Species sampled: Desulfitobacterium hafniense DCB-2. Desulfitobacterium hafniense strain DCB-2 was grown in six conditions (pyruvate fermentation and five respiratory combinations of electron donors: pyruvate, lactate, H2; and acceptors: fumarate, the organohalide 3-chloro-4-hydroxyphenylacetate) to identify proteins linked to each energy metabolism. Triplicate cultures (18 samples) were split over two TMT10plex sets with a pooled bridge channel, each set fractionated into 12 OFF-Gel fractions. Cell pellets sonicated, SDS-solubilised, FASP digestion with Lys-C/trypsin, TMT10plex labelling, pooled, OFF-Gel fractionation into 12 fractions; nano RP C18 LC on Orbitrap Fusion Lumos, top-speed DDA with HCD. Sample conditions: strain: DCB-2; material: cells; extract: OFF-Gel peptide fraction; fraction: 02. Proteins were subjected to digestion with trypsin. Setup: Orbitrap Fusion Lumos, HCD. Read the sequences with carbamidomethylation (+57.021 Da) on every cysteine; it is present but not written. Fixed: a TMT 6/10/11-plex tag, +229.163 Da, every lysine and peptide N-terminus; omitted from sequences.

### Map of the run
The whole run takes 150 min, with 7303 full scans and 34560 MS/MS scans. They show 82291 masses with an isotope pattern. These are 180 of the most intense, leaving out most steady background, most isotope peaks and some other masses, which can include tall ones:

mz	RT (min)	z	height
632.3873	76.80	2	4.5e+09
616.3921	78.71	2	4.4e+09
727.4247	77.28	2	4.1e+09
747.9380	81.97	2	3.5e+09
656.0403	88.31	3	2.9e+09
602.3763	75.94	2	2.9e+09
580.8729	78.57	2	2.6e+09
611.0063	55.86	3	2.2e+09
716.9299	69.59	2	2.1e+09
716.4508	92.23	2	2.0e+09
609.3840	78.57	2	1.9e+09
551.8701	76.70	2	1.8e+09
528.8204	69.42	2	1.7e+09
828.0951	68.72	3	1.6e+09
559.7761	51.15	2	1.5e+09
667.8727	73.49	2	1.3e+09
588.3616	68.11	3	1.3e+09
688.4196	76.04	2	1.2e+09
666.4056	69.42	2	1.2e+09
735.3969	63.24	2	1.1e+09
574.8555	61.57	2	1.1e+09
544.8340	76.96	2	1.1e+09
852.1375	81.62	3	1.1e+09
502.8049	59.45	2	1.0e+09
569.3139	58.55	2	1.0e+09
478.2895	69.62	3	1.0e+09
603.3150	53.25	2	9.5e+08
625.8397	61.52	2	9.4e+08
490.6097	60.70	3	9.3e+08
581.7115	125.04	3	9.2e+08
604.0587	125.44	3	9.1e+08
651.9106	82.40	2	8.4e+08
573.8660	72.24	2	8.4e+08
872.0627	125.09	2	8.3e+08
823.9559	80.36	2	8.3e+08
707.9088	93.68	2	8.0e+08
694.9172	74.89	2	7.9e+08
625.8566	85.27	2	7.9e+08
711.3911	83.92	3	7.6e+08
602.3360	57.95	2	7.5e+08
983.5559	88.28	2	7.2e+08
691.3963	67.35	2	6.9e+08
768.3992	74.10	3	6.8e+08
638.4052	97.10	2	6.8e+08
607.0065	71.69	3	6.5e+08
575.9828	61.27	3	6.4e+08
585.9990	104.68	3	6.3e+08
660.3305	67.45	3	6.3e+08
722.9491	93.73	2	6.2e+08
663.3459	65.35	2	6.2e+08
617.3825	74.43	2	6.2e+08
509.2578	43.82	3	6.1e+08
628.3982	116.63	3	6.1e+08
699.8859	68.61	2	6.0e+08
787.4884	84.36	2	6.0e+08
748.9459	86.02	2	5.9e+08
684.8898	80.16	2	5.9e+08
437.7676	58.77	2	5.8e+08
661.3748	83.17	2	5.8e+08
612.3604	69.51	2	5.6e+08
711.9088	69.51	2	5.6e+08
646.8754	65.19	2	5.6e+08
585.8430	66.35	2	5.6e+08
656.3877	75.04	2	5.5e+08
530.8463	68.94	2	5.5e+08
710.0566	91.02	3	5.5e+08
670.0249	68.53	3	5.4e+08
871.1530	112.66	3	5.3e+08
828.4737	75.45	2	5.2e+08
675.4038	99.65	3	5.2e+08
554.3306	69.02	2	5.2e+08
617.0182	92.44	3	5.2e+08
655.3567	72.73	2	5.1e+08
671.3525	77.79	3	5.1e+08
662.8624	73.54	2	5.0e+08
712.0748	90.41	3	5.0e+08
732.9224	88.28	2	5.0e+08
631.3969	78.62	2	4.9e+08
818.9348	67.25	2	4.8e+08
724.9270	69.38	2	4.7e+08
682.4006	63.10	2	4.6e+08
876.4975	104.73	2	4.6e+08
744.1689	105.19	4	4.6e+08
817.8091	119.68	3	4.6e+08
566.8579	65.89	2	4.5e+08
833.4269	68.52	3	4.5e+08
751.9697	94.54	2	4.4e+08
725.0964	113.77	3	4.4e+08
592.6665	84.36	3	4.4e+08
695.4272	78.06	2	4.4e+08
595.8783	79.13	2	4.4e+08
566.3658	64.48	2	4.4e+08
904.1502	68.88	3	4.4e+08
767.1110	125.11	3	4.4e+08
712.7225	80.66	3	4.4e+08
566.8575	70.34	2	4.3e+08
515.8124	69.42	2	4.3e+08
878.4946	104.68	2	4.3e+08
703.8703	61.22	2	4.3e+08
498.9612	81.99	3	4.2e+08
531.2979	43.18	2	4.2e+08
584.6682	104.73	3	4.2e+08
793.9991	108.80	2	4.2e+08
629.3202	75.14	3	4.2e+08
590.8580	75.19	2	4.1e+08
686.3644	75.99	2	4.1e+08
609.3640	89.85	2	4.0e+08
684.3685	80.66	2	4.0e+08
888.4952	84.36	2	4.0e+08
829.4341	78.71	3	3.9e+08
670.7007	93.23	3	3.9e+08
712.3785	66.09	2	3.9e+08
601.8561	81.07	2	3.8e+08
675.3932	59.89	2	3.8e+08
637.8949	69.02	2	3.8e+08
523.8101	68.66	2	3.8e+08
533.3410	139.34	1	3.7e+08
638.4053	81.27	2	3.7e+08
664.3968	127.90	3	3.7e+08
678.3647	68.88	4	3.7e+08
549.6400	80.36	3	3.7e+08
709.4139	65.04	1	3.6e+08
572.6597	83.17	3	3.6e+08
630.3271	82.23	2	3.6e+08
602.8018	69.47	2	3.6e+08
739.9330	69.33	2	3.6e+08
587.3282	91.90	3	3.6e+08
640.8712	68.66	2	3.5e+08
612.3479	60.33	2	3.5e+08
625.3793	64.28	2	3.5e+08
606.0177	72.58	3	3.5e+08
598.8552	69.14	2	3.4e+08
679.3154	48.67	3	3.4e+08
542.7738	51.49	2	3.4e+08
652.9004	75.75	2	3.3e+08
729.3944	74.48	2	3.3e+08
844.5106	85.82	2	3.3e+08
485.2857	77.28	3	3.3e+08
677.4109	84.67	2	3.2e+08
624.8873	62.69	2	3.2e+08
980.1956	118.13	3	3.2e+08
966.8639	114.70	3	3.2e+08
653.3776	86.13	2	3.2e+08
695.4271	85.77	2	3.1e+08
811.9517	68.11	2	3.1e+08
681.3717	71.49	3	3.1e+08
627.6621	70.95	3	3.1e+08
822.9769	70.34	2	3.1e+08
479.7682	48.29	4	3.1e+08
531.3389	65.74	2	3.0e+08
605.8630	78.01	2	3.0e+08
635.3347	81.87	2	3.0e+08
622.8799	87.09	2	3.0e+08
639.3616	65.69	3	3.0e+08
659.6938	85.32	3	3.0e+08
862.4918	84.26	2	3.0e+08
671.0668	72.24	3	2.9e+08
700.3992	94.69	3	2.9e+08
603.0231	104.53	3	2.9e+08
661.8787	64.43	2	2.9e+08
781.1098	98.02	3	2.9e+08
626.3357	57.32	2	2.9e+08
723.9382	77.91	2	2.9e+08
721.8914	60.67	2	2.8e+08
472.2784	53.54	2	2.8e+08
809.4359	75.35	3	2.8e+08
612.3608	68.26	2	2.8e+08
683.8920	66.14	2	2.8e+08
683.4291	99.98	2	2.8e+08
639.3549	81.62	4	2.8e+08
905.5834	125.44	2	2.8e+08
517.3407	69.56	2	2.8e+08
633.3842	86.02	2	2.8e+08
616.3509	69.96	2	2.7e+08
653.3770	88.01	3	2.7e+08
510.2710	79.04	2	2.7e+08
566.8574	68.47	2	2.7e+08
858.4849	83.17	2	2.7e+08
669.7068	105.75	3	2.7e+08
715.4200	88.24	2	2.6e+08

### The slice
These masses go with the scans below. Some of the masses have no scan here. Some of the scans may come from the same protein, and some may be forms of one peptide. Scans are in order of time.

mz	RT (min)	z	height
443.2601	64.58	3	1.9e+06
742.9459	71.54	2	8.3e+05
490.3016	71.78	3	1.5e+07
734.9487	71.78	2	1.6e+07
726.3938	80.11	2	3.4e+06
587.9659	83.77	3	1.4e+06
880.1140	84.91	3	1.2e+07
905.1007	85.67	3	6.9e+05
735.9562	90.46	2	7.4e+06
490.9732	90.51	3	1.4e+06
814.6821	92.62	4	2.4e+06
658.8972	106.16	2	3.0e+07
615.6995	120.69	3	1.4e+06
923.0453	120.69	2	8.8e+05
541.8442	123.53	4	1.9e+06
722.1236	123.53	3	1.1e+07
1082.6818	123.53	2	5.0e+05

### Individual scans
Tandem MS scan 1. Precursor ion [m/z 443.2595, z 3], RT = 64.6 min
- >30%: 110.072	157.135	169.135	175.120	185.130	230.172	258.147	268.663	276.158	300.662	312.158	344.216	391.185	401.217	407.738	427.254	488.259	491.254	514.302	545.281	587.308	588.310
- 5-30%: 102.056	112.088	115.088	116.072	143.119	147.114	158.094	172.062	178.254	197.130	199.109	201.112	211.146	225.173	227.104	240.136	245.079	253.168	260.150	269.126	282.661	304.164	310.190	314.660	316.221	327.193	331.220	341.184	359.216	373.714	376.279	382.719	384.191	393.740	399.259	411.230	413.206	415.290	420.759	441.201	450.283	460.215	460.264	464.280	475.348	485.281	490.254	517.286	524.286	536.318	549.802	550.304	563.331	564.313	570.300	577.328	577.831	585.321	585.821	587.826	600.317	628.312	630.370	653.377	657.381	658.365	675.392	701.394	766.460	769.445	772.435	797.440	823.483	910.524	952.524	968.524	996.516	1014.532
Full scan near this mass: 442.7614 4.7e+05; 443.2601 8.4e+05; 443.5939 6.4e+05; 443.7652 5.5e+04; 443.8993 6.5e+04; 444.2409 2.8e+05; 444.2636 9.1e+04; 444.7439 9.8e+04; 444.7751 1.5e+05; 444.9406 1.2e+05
Peak annotations:
y1 +R 175.120
y2 +E 304.164
y3 +P 401.217
y3(2+) 201.112
y4 +L 514.302
y7(2+) +GIR 420.759
y8(2+) +E 485.281
b1 +E 359.216
b2 +E 488.259
b3 +G 545.281
b4 +I 658.365
b5(2+) +R 407.738
b6(2+) +L 464.280
b8(2+) +PE 577.328
y1-NH3 158.094
y3-NH3 384.191
y5-NH3 653.377
y5-NH3(2+) 327.193
y6-NH3 766.460
y7-NH3 823.483
y8-NH3 952.524
b5-NH3 797.440
b6-NH3 910.524
a1 331.220
a2 460.264
a3 517.286
a4 630.370
imm(E) 102.056
imm(R-NH3) 112.088
cleaved tag 230.172
b8(2+)+i 577.831
Suggested sequence: EEGIRLPER
Est. probability: 99%

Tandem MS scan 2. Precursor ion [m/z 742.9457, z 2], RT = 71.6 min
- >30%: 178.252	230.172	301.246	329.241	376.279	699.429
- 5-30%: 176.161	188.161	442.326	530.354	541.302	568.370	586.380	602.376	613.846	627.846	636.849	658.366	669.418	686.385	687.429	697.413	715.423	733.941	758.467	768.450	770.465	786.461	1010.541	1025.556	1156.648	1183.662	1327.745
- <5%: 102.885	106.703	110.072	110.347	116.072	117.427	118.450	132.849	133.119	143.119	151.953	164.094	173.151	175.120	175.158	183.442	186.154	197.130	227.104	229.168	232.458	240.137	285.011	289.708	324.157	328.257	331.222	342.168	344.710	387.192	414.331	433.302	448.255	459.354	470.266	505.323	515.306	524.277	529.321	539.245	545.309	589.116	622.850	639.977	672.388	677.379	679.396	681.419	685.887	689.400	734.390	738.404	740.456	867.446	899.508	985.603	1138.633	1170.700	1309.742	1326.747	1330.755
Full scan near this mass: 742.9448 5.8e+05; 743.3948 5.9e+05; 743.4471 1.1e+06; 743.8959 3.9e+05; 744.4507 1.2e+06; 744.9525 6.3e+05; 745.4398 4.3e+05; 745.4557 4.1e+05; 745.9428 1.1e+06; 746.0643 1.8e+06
Peak annotations: none
Suggested sequence: none found

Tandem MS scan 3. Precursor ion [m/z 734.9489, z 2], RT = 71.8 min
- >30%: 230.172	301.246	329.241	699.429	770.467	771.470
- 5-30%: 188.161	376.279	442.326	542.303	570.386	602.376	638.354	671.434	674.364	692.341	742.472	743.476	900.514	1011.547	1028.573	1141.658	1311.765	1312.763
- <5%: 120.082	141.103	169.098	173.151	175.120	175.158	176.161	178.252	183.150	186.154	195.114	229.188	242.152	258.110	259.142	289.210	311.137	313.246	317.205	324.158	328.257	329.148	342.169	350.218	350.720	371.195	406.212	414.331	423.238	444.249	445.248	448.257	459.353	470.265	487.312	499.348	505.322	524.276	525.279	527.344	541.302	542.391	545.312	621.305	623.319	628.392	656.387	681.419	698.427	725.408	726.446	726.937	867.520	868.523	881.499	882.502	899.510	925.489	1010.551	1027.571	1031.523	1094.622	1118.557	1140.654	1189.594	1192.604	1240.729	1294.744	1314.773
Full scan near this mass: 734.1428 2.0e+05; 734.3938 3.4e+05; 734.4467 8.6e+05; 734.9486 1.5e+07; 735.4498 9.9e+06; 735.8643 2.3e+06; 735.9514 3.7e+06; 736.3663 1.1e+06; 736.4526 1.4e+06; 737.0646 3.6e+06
Peak annotations:
y1 +K 376.279
y2 +E 505.322
y3 +P 602.376
y4(2+) +P 350.218
y6 +EA 899.510
y7 +Q 1027.571
y8 +I 1140.654
b1 +V 329.241
b2 +I 442.326
b3 +Q 570.386
b4 +E 699.429
b5 +A 770.467
b6 +P 867.520
y2-H2O 487.312
y6-H2O 881.499
y7-NH3 1010.551
b4-H2O 681.419
a1 301.246
a2 414.331
a3 542.391
a4 671.434
a5 742.472
int AP-CO 141.103
int AP 169.098
int PP 195.114
int IQ 242.152
int QE 258.110
int QEA-H2O 311.137
int PPE 324.158
int QEA 329.148
int IQE 371.195
cleaved tag 230.172
Suggested sequence: VIQEAPPEK
Est. probability: 99%

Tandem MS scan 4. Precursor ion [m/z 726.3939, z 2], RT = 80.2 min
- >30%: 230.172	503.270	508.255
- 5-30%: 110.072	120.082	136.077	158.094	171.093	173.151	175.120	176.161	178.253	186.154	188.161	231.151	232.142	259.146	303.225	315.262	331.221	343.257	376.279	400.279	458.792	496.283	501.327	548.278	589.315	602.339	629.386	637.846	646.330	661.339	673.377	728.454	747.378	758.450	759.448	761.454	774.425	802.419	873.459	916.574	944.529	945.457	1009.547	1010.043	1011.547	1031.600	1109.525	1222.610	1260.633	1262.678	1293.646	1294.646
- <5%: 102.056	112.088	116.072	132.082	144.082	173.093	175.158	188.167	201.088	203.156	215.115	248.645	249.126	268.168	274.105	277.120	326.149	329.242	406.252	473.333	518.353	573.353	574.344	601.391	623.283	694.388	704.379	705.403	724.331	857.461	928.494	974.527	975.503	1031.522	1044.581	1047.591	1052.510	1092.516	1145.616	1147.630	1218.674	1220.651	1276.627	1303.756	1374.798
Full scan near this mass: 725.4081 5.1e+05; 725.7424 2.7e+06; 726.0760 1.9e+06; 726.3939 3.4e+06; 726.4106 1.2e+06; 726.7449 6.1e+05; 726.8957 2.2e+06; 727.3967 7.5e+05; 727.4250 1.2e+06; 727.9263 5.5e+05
Peak annotations:
y1 +R 175.120
y2 +G 232.142
y4 +FE 508.255
y5 +D 623.283
y6 +T 724.331
y9 +TQV 1052.510
y10 +G 1109.525
b1 +L 343.257
b2 +G 400.279
b3 +T 501.327
b4 +Q 629.386
b5 +V 728.454
b7 +TD 944.529
b9 +FE 1220.651
y1-NH3 158.094
y2-NH3 215.115
b10-NH3 1260.633
a1 315.262
a3 473.333
a4 601.391
imm(E) 102.056
imm(R-NH3) 112.088
imm(F) 120.082
cleaved tag 230.172
Suggested sequence: LGTQVTDFEGR
Est. probability: 99%

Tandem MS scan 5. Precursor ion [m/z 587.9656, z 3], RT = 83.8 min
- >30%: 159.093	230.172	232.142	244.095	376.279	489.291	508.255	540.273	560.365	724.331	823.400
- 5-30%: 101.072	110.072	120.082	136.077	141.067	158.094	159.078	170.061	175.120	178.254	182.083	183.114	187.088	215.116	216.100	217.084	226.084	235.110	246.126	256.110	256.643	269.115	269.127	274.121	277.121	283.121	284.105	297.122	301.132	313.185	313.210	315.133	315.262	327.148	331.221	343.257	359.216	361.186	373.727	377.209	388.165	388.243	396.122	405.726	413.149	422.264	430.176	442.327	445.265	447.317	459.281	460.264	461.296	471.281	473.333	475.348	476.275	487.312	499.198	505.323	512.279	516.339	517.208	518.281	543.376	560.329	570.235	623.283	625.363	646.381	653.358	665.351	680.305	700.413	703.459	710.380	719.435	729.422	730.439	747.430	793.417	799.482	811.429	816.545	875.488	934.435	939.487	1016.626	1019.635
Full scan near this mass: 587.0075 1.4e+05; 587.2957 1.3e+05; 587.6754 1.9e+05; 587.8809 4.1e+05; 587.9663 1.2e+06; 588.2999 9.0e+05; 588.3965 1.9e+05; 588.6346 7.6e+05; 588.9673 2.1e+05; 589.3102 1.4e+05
Compared with scan 4, the neutral mass is about 310.10 Da heavier. Shared peaks include that scan's y1, y2, y4, y5 and y6. Moved by the same mass: scan 4's b1 to 653.358 (b3 here), b2 to 710.380 (b4 here), b3 to 811.429 (b5 here), b4 to 939.487 (b6 here).
Peak annotations:
y1 +R 175.120
y2 +G 232.142
y3 +E 361.186
y4 +F 508.255
y5 +D 623.283
y6 +T 724.331
y7 +V 823.400
b1 +M(ox) 377.209
b2 +Y 540.273
b3 +L 653.358
b4 +G 710.380
b5 +T 811.429
b6 +Q 939.487
y1-NH3 158.094
y2-NH3 215.116
y8-NH3 934.435
b2-CH4SO 476.275
b4-CH4SO 646.381
b5-CH4SO 747.430
b5-H2O 793.417
b6-CH4SO 875.488
a2 512.279
a3 625.363
imm(Q) 101.072
imm(F) 120.082
imm(Y) 136.077
cleaved tag 230.172
Suggested sequence: M(ox)YLGTQVTDFEGR
Est. probability: 99%

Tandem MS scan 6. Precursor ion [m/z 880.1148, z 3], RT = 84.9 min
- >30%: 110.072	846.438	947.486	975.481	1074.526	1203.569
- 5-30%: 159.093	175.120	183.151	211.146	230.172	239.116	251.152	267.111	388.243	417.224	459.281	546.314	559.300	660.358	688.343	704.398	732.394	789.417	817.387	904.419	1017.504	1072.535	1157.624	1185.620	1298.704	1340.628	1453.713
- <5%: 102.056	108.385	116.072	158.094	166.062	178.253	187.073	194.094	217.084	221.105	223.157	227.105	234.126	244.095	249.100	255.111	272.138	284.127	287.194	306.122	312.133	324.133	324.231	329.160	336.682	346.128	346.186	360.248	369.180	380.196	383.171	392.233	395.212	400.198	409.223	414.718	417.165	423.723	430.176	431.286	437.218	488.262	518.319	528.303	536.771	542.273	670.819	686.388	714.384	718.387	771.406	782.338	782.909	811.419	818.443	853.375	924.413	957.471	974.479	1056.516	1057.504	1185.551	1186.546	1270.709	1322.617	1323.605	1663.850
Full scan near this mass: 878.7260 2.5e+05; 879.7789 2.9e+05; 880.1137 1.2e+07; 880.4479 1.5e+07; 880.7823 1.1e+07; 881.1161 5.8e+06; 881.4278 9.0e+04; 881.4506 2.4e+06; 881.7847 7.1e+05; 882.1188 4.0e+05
Peak annotations:
y1 +R 175.120
y3 +GN 346.186
y4 +A 417.224
y5 +A 488.262
y6 +A 559.300
y7 +E 688.343
y8 +E 817.387
y9 +S 904.419
y10 +L 1017.504
y11 +G 1074.526
y12 +E 1203.569
y13 +H 1340.628
y13(2+) 670.819
y14 +L 1453.713
y16 +PI 1663.850
b1 +G 287.194
b2 +T 388.243
b3 +A 459.281
b4 +S 546.314
b5 +W 732.394
b6 +G 789.417
b7 +G 846.438
b8 +E 975.481
b9 +P 1072.535
b10 +I 1185.620
b11 +L 1298.704
b12(2+) +H 718.387
b13(2+) +E 782.909
b14(2+) +G 811.419
y1-NH3 158.094
y2-NH3 272.138
y3-NH3 329.160
y4-NH3 400.198
y6-NH3 542.273
y11-H2O 1056.516
y11-NH3 1057.504
y12-H2O 1185.551
y12-NH3 1186.546
y13-H2O 1322.617
y13-NH3 1323.605
b4-H2O 528.303
b5-H2O 714.384
b6-H2O 771.406
b8-H2O 957.471
a2 360.248
a3 431.286
a4 518.319
a5 704.398
a7 818.443
a8 947.486
a10 1157.624
a11 1270.709
int PI-CO 183.151
int GE 187.073
int PI 211.146
int SE 217.084
int LH-CO 223.157
int EP 227.105
int HE-CO 239.116
int GGE 244.095
int HE-H2O 249.100
int LH 251.152
int HE 267.111
int GEP 284.127
int HEG-H2O 306.122
int HEG 324.133
int PIL 324.231
int SEE 346.128
int LHE 380.196
int SEEA 417.165
int WGGE 430.176
int LHEG 437.218
imm(E) 102.056
imm(H) 110.072
imm(W) 159.093
cleaved tag 230.172
Suggested sequence: GTASWGGEPILHEGLSEEAAAGNR
Est. probability: 99%

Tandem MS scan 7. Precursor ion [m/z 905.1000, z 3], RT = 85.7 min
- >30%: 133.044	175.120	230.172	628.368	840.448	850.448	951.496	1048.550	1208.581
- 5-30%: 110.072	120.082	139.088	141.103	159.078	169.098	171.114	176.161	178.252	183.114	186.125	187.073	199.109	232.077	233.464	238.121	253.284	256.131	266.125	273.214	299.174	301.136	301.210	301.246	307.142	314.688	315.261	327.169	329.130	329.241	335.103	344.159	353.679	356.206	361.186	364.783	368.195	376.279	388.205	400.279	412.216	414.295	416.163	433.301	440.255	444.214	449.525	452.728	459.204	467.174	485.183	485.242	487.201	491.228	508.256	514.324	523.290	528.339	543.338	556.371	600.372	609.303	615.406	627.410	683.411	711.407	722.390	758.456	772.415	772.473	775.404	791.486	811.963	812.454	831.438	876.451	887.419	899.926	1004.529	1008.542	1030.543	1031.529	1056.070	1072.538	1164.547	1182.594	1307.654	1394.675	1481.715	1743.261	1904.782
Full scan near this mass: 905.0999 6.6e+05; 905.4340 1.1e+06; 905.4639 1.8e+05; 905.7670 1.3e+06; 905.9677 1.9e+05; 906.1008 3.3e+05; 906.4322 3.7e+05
Peak annotations:
y1 +R 175.120
y3 +GE 361.186
y4 +F 508.256
y5 +T 609.303
y6 +L 722.390
y8 +GA 850.448
y9 +T 951.496
y10 +P 1048.550
y11 +C 1208.581
y12 +V 1307.654
y13 +S 1394.675
y14 +S 1481.715
b1 +V 329.241
b2 +A 400.279
b3 +N 514.324
b4 +N 628.368
b5 +M(ox) 775.404
b8 +EPA 1072.538
y3-NH3 344.159
y4-NH3 491.228
y10-H2O 1030.543
y10-NH3 1031.529
b5-CH4SO 711.407
b6-CH4SO 840.448
b6-NH3 887.419
b8-CH4SO 1008.542
a1 301.246
a4 600.372
int PTG-H2O 238.121
int PTG 256.131
int PTGA 327.169
int PAC 329.130
int CSS 335.103
int PACS 416.163
int PTGAL 440.255
imm(F) 120.082
imm(C(cam)) 133.044
cleaved tag 230.172
Suggested sequence: VANNM(ox)EPACSSVCPTGALTFGER
Est. probability: 99%

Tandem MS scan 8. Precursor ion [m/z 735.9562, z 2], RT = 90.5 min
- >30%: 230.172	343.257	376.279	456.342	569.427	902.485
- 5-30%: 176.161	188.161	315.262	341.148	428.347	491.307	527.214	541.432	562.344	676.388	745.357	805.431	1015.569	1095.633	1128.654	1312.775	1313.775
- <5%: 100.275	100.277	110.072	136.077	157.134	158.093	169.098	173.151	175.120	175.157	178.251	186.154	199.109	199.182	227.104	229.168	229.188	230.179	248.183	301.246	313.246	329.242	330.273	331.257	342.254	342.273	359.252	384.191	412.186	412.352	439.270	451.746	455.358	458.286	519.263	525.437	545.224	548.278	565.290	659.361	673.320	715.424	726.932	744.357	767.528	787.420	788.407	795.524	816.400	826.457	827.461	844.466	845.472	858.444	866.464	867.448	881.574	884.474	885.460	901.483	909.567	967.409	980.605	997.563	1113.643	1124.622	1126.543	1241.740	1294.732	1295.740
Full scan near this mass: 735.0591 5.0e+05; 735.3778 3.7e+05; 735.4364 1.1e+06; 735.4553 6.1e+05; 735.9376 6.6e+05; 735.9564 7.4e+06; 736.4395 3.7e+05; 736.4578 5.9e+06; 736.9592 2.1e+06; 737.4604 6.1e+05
Peak annotations:
y1 +K 376.279
y2 +D 491.307
y3 +A 562.344
y4 +N 676.388
y5 +E 805.431
y6 +P 902.485
y6(2+) 451.746
y7 +L 1015.569
y8 +L 1128.654
b1 +L 343.257
b2 +L 456.342
b3 +L 569.427
b5 +PE 795.524
b6 +N 909.567
b7 +A 980.605
b8 +D 1095.633
y1-NH3 359.252
y4-NH3 659.361
y5-H2O 787.420
y5-NH3 788.407
y6-H2O 884.474
y6-NH3 885.460
y7-H2O 997.563
a1 315.262
a2 428.347
a3 541.432
a5 767.528
a6 881.574
int PE-CO 199.109
int PE 227.104
int PEN 341.148
int PENA 412.186
int PENAD 527.214
cleaved tag 230.172
Suggested sequence: LLLPENADK
Est. probability: 99%

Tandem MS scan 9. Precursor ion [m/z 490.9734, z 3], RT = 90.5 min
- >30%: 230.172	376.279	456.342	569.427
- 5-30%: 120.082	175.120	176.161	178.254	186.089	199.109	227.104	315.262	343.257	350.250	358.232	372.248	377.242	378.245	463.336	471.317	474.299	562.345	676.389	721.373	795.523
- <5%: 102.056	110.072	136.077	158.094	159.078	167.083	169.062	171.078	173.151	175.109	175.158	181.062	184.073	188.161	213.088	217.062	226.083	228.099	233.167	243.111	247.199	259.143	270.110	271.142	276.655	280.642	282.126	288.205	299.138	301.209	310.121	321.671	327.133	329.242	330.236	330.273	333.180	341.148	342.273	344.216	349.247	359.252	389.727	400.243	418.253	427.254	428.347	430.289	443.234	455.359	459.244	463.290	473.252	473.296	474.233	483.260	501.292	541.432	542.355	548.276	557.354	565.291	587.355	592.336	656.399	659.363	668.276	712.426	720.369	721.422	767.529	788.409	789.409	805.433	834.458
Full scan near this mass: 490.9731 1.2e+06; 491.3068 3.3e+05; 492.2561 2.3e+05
Same neutral mass as scan 8, in a different charge state and at about the same time. Recurring here: scan 8's b1, b2, b3, b5, y1, y3, y4 and y5.
Peak annotations:
y1 +K 376.279
y3 +AD 562.345
y4 +N 676.389
y5 +E 805.433
b1 +L 343.257
b2 +L 456.342
b3 +L 569.427
b5 +PE 795.523
y1-NH3 359.252
y2-H2O 473.296
y4-NH3 659.363
y5-NH3 788.409
y6-NH3(2+) 443.234
a1 315.262
a2 428.347
a3 541.432
a5 767.529
int NA-CO 158.094
int NA 186.089
int PE-CO 199.109
int PE 227.104
int PEN 341.148
imm(E) 102.056
cleaved tag 230.172
Suggested sequence: LLLPENADK
Est. probability: 99%

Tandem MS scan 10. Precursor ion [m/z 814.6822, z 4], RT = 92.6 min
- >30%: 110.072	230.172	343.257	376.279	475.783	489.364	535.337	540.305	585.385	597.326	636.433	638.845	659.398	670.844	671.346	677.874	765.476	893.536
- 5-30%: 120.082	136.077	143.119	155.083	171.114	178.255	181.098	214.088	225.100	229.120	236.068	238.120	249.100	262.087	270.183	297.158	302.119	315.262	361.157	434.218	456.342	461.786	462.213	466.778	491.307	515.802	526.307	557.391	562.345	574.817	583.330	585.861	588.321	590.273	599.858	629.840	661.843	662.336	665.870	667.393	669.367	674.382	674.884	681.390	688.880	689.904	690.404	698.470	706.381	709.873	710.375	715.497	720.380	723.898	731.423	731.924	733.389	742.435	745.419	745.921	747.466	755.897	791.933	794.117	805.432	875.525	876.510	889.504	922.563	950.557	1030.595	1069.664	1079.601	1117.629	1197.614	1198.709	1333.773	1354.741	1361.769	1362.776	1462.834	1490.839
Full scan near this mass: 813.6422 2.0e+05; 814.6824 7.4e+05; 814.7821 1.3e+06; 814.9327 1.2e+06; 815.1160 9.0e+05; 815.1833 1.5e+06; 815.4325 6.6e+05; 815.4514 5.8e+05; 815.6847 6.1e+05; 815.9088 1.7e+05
Peak annotations:
y1 +K 376.279
y2 +L 489.364
y3 +F 636.433
y4 +E 765.476
y5 +Q 893.536
y6 +H 1030.595
y6(2+) 515.802
y7 +S 1117.629
y10(2+) +PGM(ox) 709.873
b1 +I 343.257
b2 +L 456.342
b3 +E 585.385
b4 +I 698.470
b6 +DH 950.557
b6(2+) 475.783
b7 +E 1079.601
b7(2+) 540.305
b8(2+) +N 597.326
b9(2+) +M(ox) 670.844
b10(2+) +V 720.380
b11(2+) +A 755.897
b12(2+) +V 805.432
y4-H2O 747.466
y5-H2O 875.525
y5-NH3 876.510
y10-CH4SO 1354.741
y10-CH4SO(2+) 677.874
b6-H2O(2+) 466.778
b8-H2O(2+) 588.321
b9-H2O(2+) 661.843
b9-NH3(2+) 662.336
a1 315.262
a3 557.391
a6 922.563
int VA-CO 143.119
int PG 155.083
int VA 171.114
int SH 225.100
int ID 229.120
int NM(ox) 262.087
int VAV 270.183
int PGM(ox) 302.119
int NM(ox)V 361.157
imm(H) 110.072
imm(F) 120.082
cleaved tag 230.172
b9(2+)+i 671.346
y10(2+)+i 710.375
Suggested sequence: ILEIDHENM(ox)VAVVEPGM(ox)SHQEFLK
Est. probability: 99%

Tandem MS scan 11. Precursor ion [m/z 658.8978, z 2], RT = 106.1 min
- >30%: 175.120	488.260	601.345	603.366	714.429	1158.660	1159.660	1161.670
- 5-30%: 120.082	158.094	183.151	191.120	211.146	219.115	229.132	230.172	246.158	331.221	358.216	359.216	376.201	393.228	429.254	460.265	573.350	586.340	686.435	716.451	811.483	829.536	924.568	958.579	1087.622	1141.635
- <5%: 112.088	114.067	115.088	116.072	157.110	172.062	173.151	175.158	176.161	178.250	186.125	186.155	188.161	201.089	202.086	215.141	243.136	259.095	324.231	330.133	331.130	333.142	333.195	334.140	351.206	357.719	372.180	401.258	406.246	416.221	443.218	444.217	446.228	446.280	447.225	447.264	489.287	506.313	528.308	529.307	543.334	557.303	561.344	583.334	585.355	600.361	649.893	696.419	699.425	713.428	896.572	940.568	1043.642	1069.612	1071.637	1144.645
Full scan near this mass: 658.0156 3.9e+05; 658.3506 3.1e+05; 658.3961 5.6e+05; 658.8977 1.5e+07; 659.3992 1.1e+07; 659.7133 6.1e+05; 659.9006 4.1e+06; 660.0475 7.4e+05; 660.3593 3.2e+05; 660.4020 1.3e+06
Peak annotations:
y1 +R 175.120
y2 +A 246.158
y3 +F 393.228
y4 +I 506.313
y5 +P 603.366
y6 +I 716.451
y7 +L 829.536
y8 +E 958.579
b1 +E 359.216
b2 +E 488.260
b3 +L 601.345
b4 +I 714.429
b5 +P 811.483
b6 +I 924.568
b7 +F 1071.637
y1-H2O 157.110
y1-NH3 158.094
y2-NH3 229.132
y3-NH3 376.201
y4-NH3 489.287
y5-NH3 586.340
y6-NH3 699.425
y8-H2O 940.568
b3-H2O 583.334
b4-H2O 696.419
a1 331.221
a2 460.265
a3 573.350
a4 686.435
a6 896.572
a7 1043.642
prec-H2O(2+) 649.893
int IP-CO 183.151
int FA-CO 191.120
int IP 211.146
int EL-CO 215.141
int FA 219.115
int EL 243.136
int LIP 324.231
int PIF 358.216
int PIFA 429.254
imm(R-NH3) 112.088
imm(F) 120.082
cleaved tag 230.172
Suggested sequence: EELIPIFAR
Est. probability: 99%

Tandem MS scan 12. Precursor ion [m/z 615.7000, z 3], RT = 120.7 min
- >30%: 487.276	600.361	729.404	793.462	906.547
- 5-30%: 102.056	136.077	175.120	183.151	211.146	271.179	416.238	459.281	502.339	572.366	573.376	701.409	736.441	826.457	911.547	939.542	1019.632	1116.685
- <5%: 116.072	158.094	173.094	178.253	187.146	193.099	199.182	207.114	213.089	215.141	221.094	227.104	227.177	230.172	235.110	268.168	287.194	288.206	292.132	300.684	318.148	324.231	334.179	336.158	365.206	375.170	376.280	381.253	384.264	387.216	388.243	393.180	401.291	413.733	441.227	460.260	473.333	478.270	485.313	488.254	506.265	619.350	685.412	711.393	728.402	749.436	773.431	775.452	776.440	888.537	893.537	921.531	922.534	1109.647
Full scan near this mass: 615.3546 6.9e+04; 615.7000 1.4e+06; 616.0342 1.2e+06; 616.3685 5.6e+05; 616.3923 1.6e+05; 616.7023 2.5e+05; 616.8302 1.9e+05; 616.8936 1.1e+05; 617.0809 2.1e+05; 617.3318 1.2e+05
Peak annotations:
y1 +R 175.120
y2 +L 288.206
y3 +L 401.291
y4 +T 502.339
y5 +A 573.376
y6 +Y 736.441
y7 +G 793.462
y8 +I 906.547
y9 +L 1019.632
y10 +P 1116.685
b1 +G 287.194
b2 +E 416.238
b3 +A 487.276
b4 +L 600.361
b5 +E 729.404
b6 +P 826.457
b7 +L 939.542
b9 +IG 1109.647
y1-NH3 158.094
y2-NH3 271.179
y3-NH3 384.264
y4-NH3 485.313
y7-H2O 775.452
y7-NH3 776.440
y8-H2O 888.537
b5-H2O 711.393
b7-H2O 921.531
a2 388.243
a3 459.281
a4 572.366
a5 701.409
a7 911.547
int AT 173.094
int PL-CO 183.151
int TL-CO 187.146
int GY-CO 193.099
int LI-CO 199.182
int YA-CO 207.114
int PL 211.146
int TL 215.141
int GY 221.094
int EP 227.104
int LI 227.177
int YA 235.110
int GYA 292.132
int YAT-H2O 318.148
int PLI 324.231
int IGY 334.179
int YAT 336.158
int PLIG 381.253
int GYAT 393.180
imm(E) 102.056
imm(Y) 136.077
cleaved tag 230.172
b7-H2O+i 922.534
Suggested sequence: GEALEPLIGYATLLR
Est. probability: 99%

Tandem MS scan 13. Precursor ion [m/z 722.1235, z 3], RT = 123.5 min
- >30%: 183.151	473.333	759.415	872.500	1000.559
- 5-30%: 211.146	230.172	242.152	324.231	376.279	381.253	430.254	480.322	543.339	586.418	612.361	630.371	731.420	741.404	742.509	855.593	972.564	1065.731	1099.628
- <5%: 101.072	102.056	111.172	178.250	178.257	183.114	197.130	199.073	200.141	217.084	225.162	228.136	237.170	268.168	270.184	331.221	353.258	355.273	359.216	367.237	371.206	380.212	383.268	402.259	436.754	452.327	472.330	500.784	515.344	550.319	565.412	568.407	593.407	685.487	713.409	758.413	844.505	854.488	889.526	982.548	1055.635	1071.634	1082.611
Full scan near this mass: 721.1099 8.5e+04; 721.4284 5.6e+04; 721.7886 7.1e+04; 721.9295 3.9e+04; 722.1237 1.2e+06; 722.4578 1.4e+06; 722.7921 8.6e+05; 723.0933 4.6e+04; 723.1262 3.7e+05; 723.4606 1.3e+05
Peak annotations:
y1 +K 376.279
y2 +P 473.333
y2(2+) 237.170
y3 +L 586.418
y4 +V 685.487
y5 +G 742.509
y6 +L 855.593
y8 +PI 1065.731
b1 +E 359.216
b2 +A 430.254
b3 +L 543.339
b4 +S 630.371
b5 +E 759.415
b6 +I 872.500
b7 +Q 1000.559
b8 +V 1099.628
y3-H2O 568.407
b4-H2O 612.361
b5-H2O 741.404
b6-H2O 854.488
b7-H2O 982.548
b8-NH3 1082.611
a1 331.221
a2 402.259
a3 515.344
a5 731.420
a6 844.505
a7 972.564
a8 1071.634
int PI-CO 183.151
int VP 197.130
int SE-H2O 199.073
int QV-CO 200.141
int PI 211.146
int SE 217.084
int QV 228.136
int IQ 242.152
int LGV 270.184
int PIL 324.231
int GVLP 367.237
int PILG 381.253
int ILGV 383.268
int PILGV 480.322
int PILGVL 593.407
imm(Q) 101.072
imm(E) 102.056
cleaved tag 230.172
Suggested sequence: EALSEIQVPILGVLPK
Est. probability: 99%

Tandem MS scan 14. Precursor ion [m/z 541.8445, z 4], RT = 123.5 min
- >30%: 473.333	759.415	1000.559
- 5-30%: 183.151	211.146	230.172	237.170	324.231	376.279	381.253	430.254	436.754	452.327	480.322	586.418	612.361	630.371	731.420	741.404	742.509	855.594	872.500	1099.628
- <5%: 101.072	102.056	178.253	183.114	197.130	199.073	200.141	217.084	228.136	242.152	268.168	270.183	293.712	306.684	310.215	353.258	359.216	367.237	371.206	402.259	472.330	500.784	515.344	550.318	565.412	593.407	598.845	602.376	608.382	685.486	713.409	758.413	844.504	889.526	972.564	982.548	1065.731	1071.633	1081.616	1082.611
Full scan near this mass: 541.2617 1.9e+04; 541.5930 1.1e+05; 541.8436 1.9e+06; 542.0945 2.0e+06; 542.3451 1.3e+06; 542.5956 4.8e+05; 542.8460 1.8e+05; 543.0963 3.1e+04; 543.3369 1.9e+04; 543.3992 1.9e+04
Same neutral mass as scan 13, in a different charge state and at about the same time. Shared peaks include scan 13's y1, y2, y2(2+), y3, y4, y5, y6 and y8.
Peak annotations:
y1 +K 376.279
y2 +P 473.333
y2(2+) 237.170
y3 +L 586.418
y3(2+) 293.712
y4 +V 685.486
y5 +G 742.509
y6 +L 855.594
y8 +PI 1065.731
b1 +E 359.216
b2 +A 430.254
b4 +LS 630.371
b5 +E 759.415
b6 +I 872.500
b7 +Q 1000.559
b8 +V 1099.628
b4-H2O 612.361
b5-H2O 741.404
b7-H2O 982.548
b8-H2O 1081.616
b8-NH3 1082.611
a2 402.259
a3 515.344
a4 602.376
a5 731.420
a6 844.504
a7 972.564
a8 1071.633
int PI-CO 183.151
int VP 197.130
int SE-H2O 199.073
int QV-CO 200.141
int PI 211.146
int SE 217.084
int QV 228.136
int IQ 242.152
int LGV 270.183
int VPI 310.215
int PIL 324.231
int GVLP 367.237
int PILG 381.253
int PILGV 480.322
int PILGVL 593.407
imm(Q) 101.072
imm(E) 102.056
cleaved tag 230.172
Suggested sequence: EALSEIQVPILGVLPK
Est. probability: 99%

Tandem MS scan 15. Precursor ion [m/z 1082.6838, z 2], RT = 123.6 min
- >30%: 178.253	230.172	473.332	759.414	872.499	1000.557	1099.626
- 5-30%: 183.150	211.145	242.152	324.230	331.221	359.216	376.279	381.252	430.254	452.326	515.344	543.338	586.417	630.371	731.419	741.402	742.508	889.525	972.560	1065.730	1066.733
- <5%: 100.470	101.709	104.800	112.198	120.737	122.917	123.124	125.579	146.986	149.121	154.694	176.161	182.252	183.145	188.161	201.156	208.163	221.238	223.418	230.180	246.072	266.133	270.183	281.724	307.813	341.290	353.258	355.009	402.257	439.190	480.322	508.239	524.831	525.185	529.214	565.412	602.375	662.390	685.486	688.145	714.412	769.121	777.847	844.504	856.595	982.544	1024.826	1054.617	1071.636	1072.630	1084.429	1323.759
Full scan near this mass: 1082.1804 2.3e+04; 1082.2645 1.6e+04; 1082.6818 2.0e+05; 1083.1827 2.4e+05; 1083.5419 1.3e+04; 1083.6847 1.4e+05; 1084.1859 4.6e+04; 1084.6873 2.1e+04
The same neutral mass as scan 14, at another charge and at about the same time. Recurring here: that scan's b7, b8, y1, y2, y3, y4, y5 and y8.
Peak annotations:
y1 +K 376.279
y2 +P 473.332
y3 +L 586.417
y4 +V 685.486
y5 +G 742.508
y8 +PIL 1065.730
b1 +E 359.216
b2 +A 430.254
b3 +L 543.338
b4 +S 630.371
b5 +E 759.414
b6 +I 872.499
b7 +Q 1000.557
b8 +V 1099.626
b5-H2O 741.402
b7-H2O 982.544
a1 331.221
a2 402.257
a3 515.344
a4 602.375
a5 731.419
a6 844.504
a7 972.560
a8 1071.636
int PI-CO 183.150
int PI 211.145
int IQ 242.152
int LGV 270.183
int PIL 324.230
int PILG 381.252
int PILGV 480.322
cleaved tag 230.172
Suggested sequence: EALSEIQVPILGVLPK
Est. probability: 99%

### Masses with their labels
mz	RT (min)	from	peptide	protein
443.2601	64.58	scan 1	EEGIRLPER	cbiA
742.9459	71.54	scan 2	unknown	-
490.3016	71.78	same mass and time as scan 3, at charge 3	VIQEAPPEK	cbiA
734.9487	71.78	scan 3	VIQEAPPEK	cbiA
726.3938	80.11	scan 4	LGTQVTDFEGR	cbiA
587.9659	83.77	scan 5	M(ox)YLGTQVTDFEGR	cbiA
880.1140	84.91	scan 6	GTASWGGEPILHEGLSEEAAAGNR	cbiA
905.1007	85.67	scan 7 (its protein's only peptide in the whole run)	VANNM(ox)EPACSSVCPTGALTFGER	4Fe-4S ferredoxin iron-sulfur binding domain protein (B8FXM0) (rests on one peptide)
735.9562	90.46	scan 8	LLLPENADK	D-lactate dehydrogenase (cytochrome) (B8FVY5)
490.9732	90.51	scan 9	LLLPENADK	D-lactate dehydrogenase (cytochrome) (B8FVY5)
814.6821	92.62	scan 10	ILEIDHENM(ox)VAVVEPGM(ox)SHQEFLK	D-lactate dehydrogenase (cytochrome) (B8FVY5)
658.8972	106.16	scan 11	EELIPIFAR	cbiA
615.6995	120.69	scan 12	GEALEPLIGYATLLR	Peptidoglycan glycosyltransferase (B8FS73)
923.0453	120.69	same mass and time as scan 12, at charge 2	GEALEPLIGYATLLR	Peptidoglycan glycosyltransferase (B8FS73)
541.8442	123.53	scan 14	EALSEIQVPILGVLPK	cbiA
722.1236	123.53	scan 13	EALSEIQVPILGVLPK	cbiA
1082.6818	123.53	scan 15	EALSEIQVPILGVLPK	cbiA

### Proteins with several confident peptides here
- Scans 1, 3, 4, 5, 6, 11, 13, 14 and 15: 7 peptides of Cobyrinate a,c-diamide synthase (cbiA, Q24Q43). These scans cover residues 74-82, 169-193, 234-242, 253-276 and 369-381 of its 491 residues.
- Scans 8, 9 and 10: 2 peptides of D-lactate dehydrogenase (cytochrome) (Dhaf_0707, B8FVY5). These scans cover residues 87-110 and 360-368 of its 433 residues.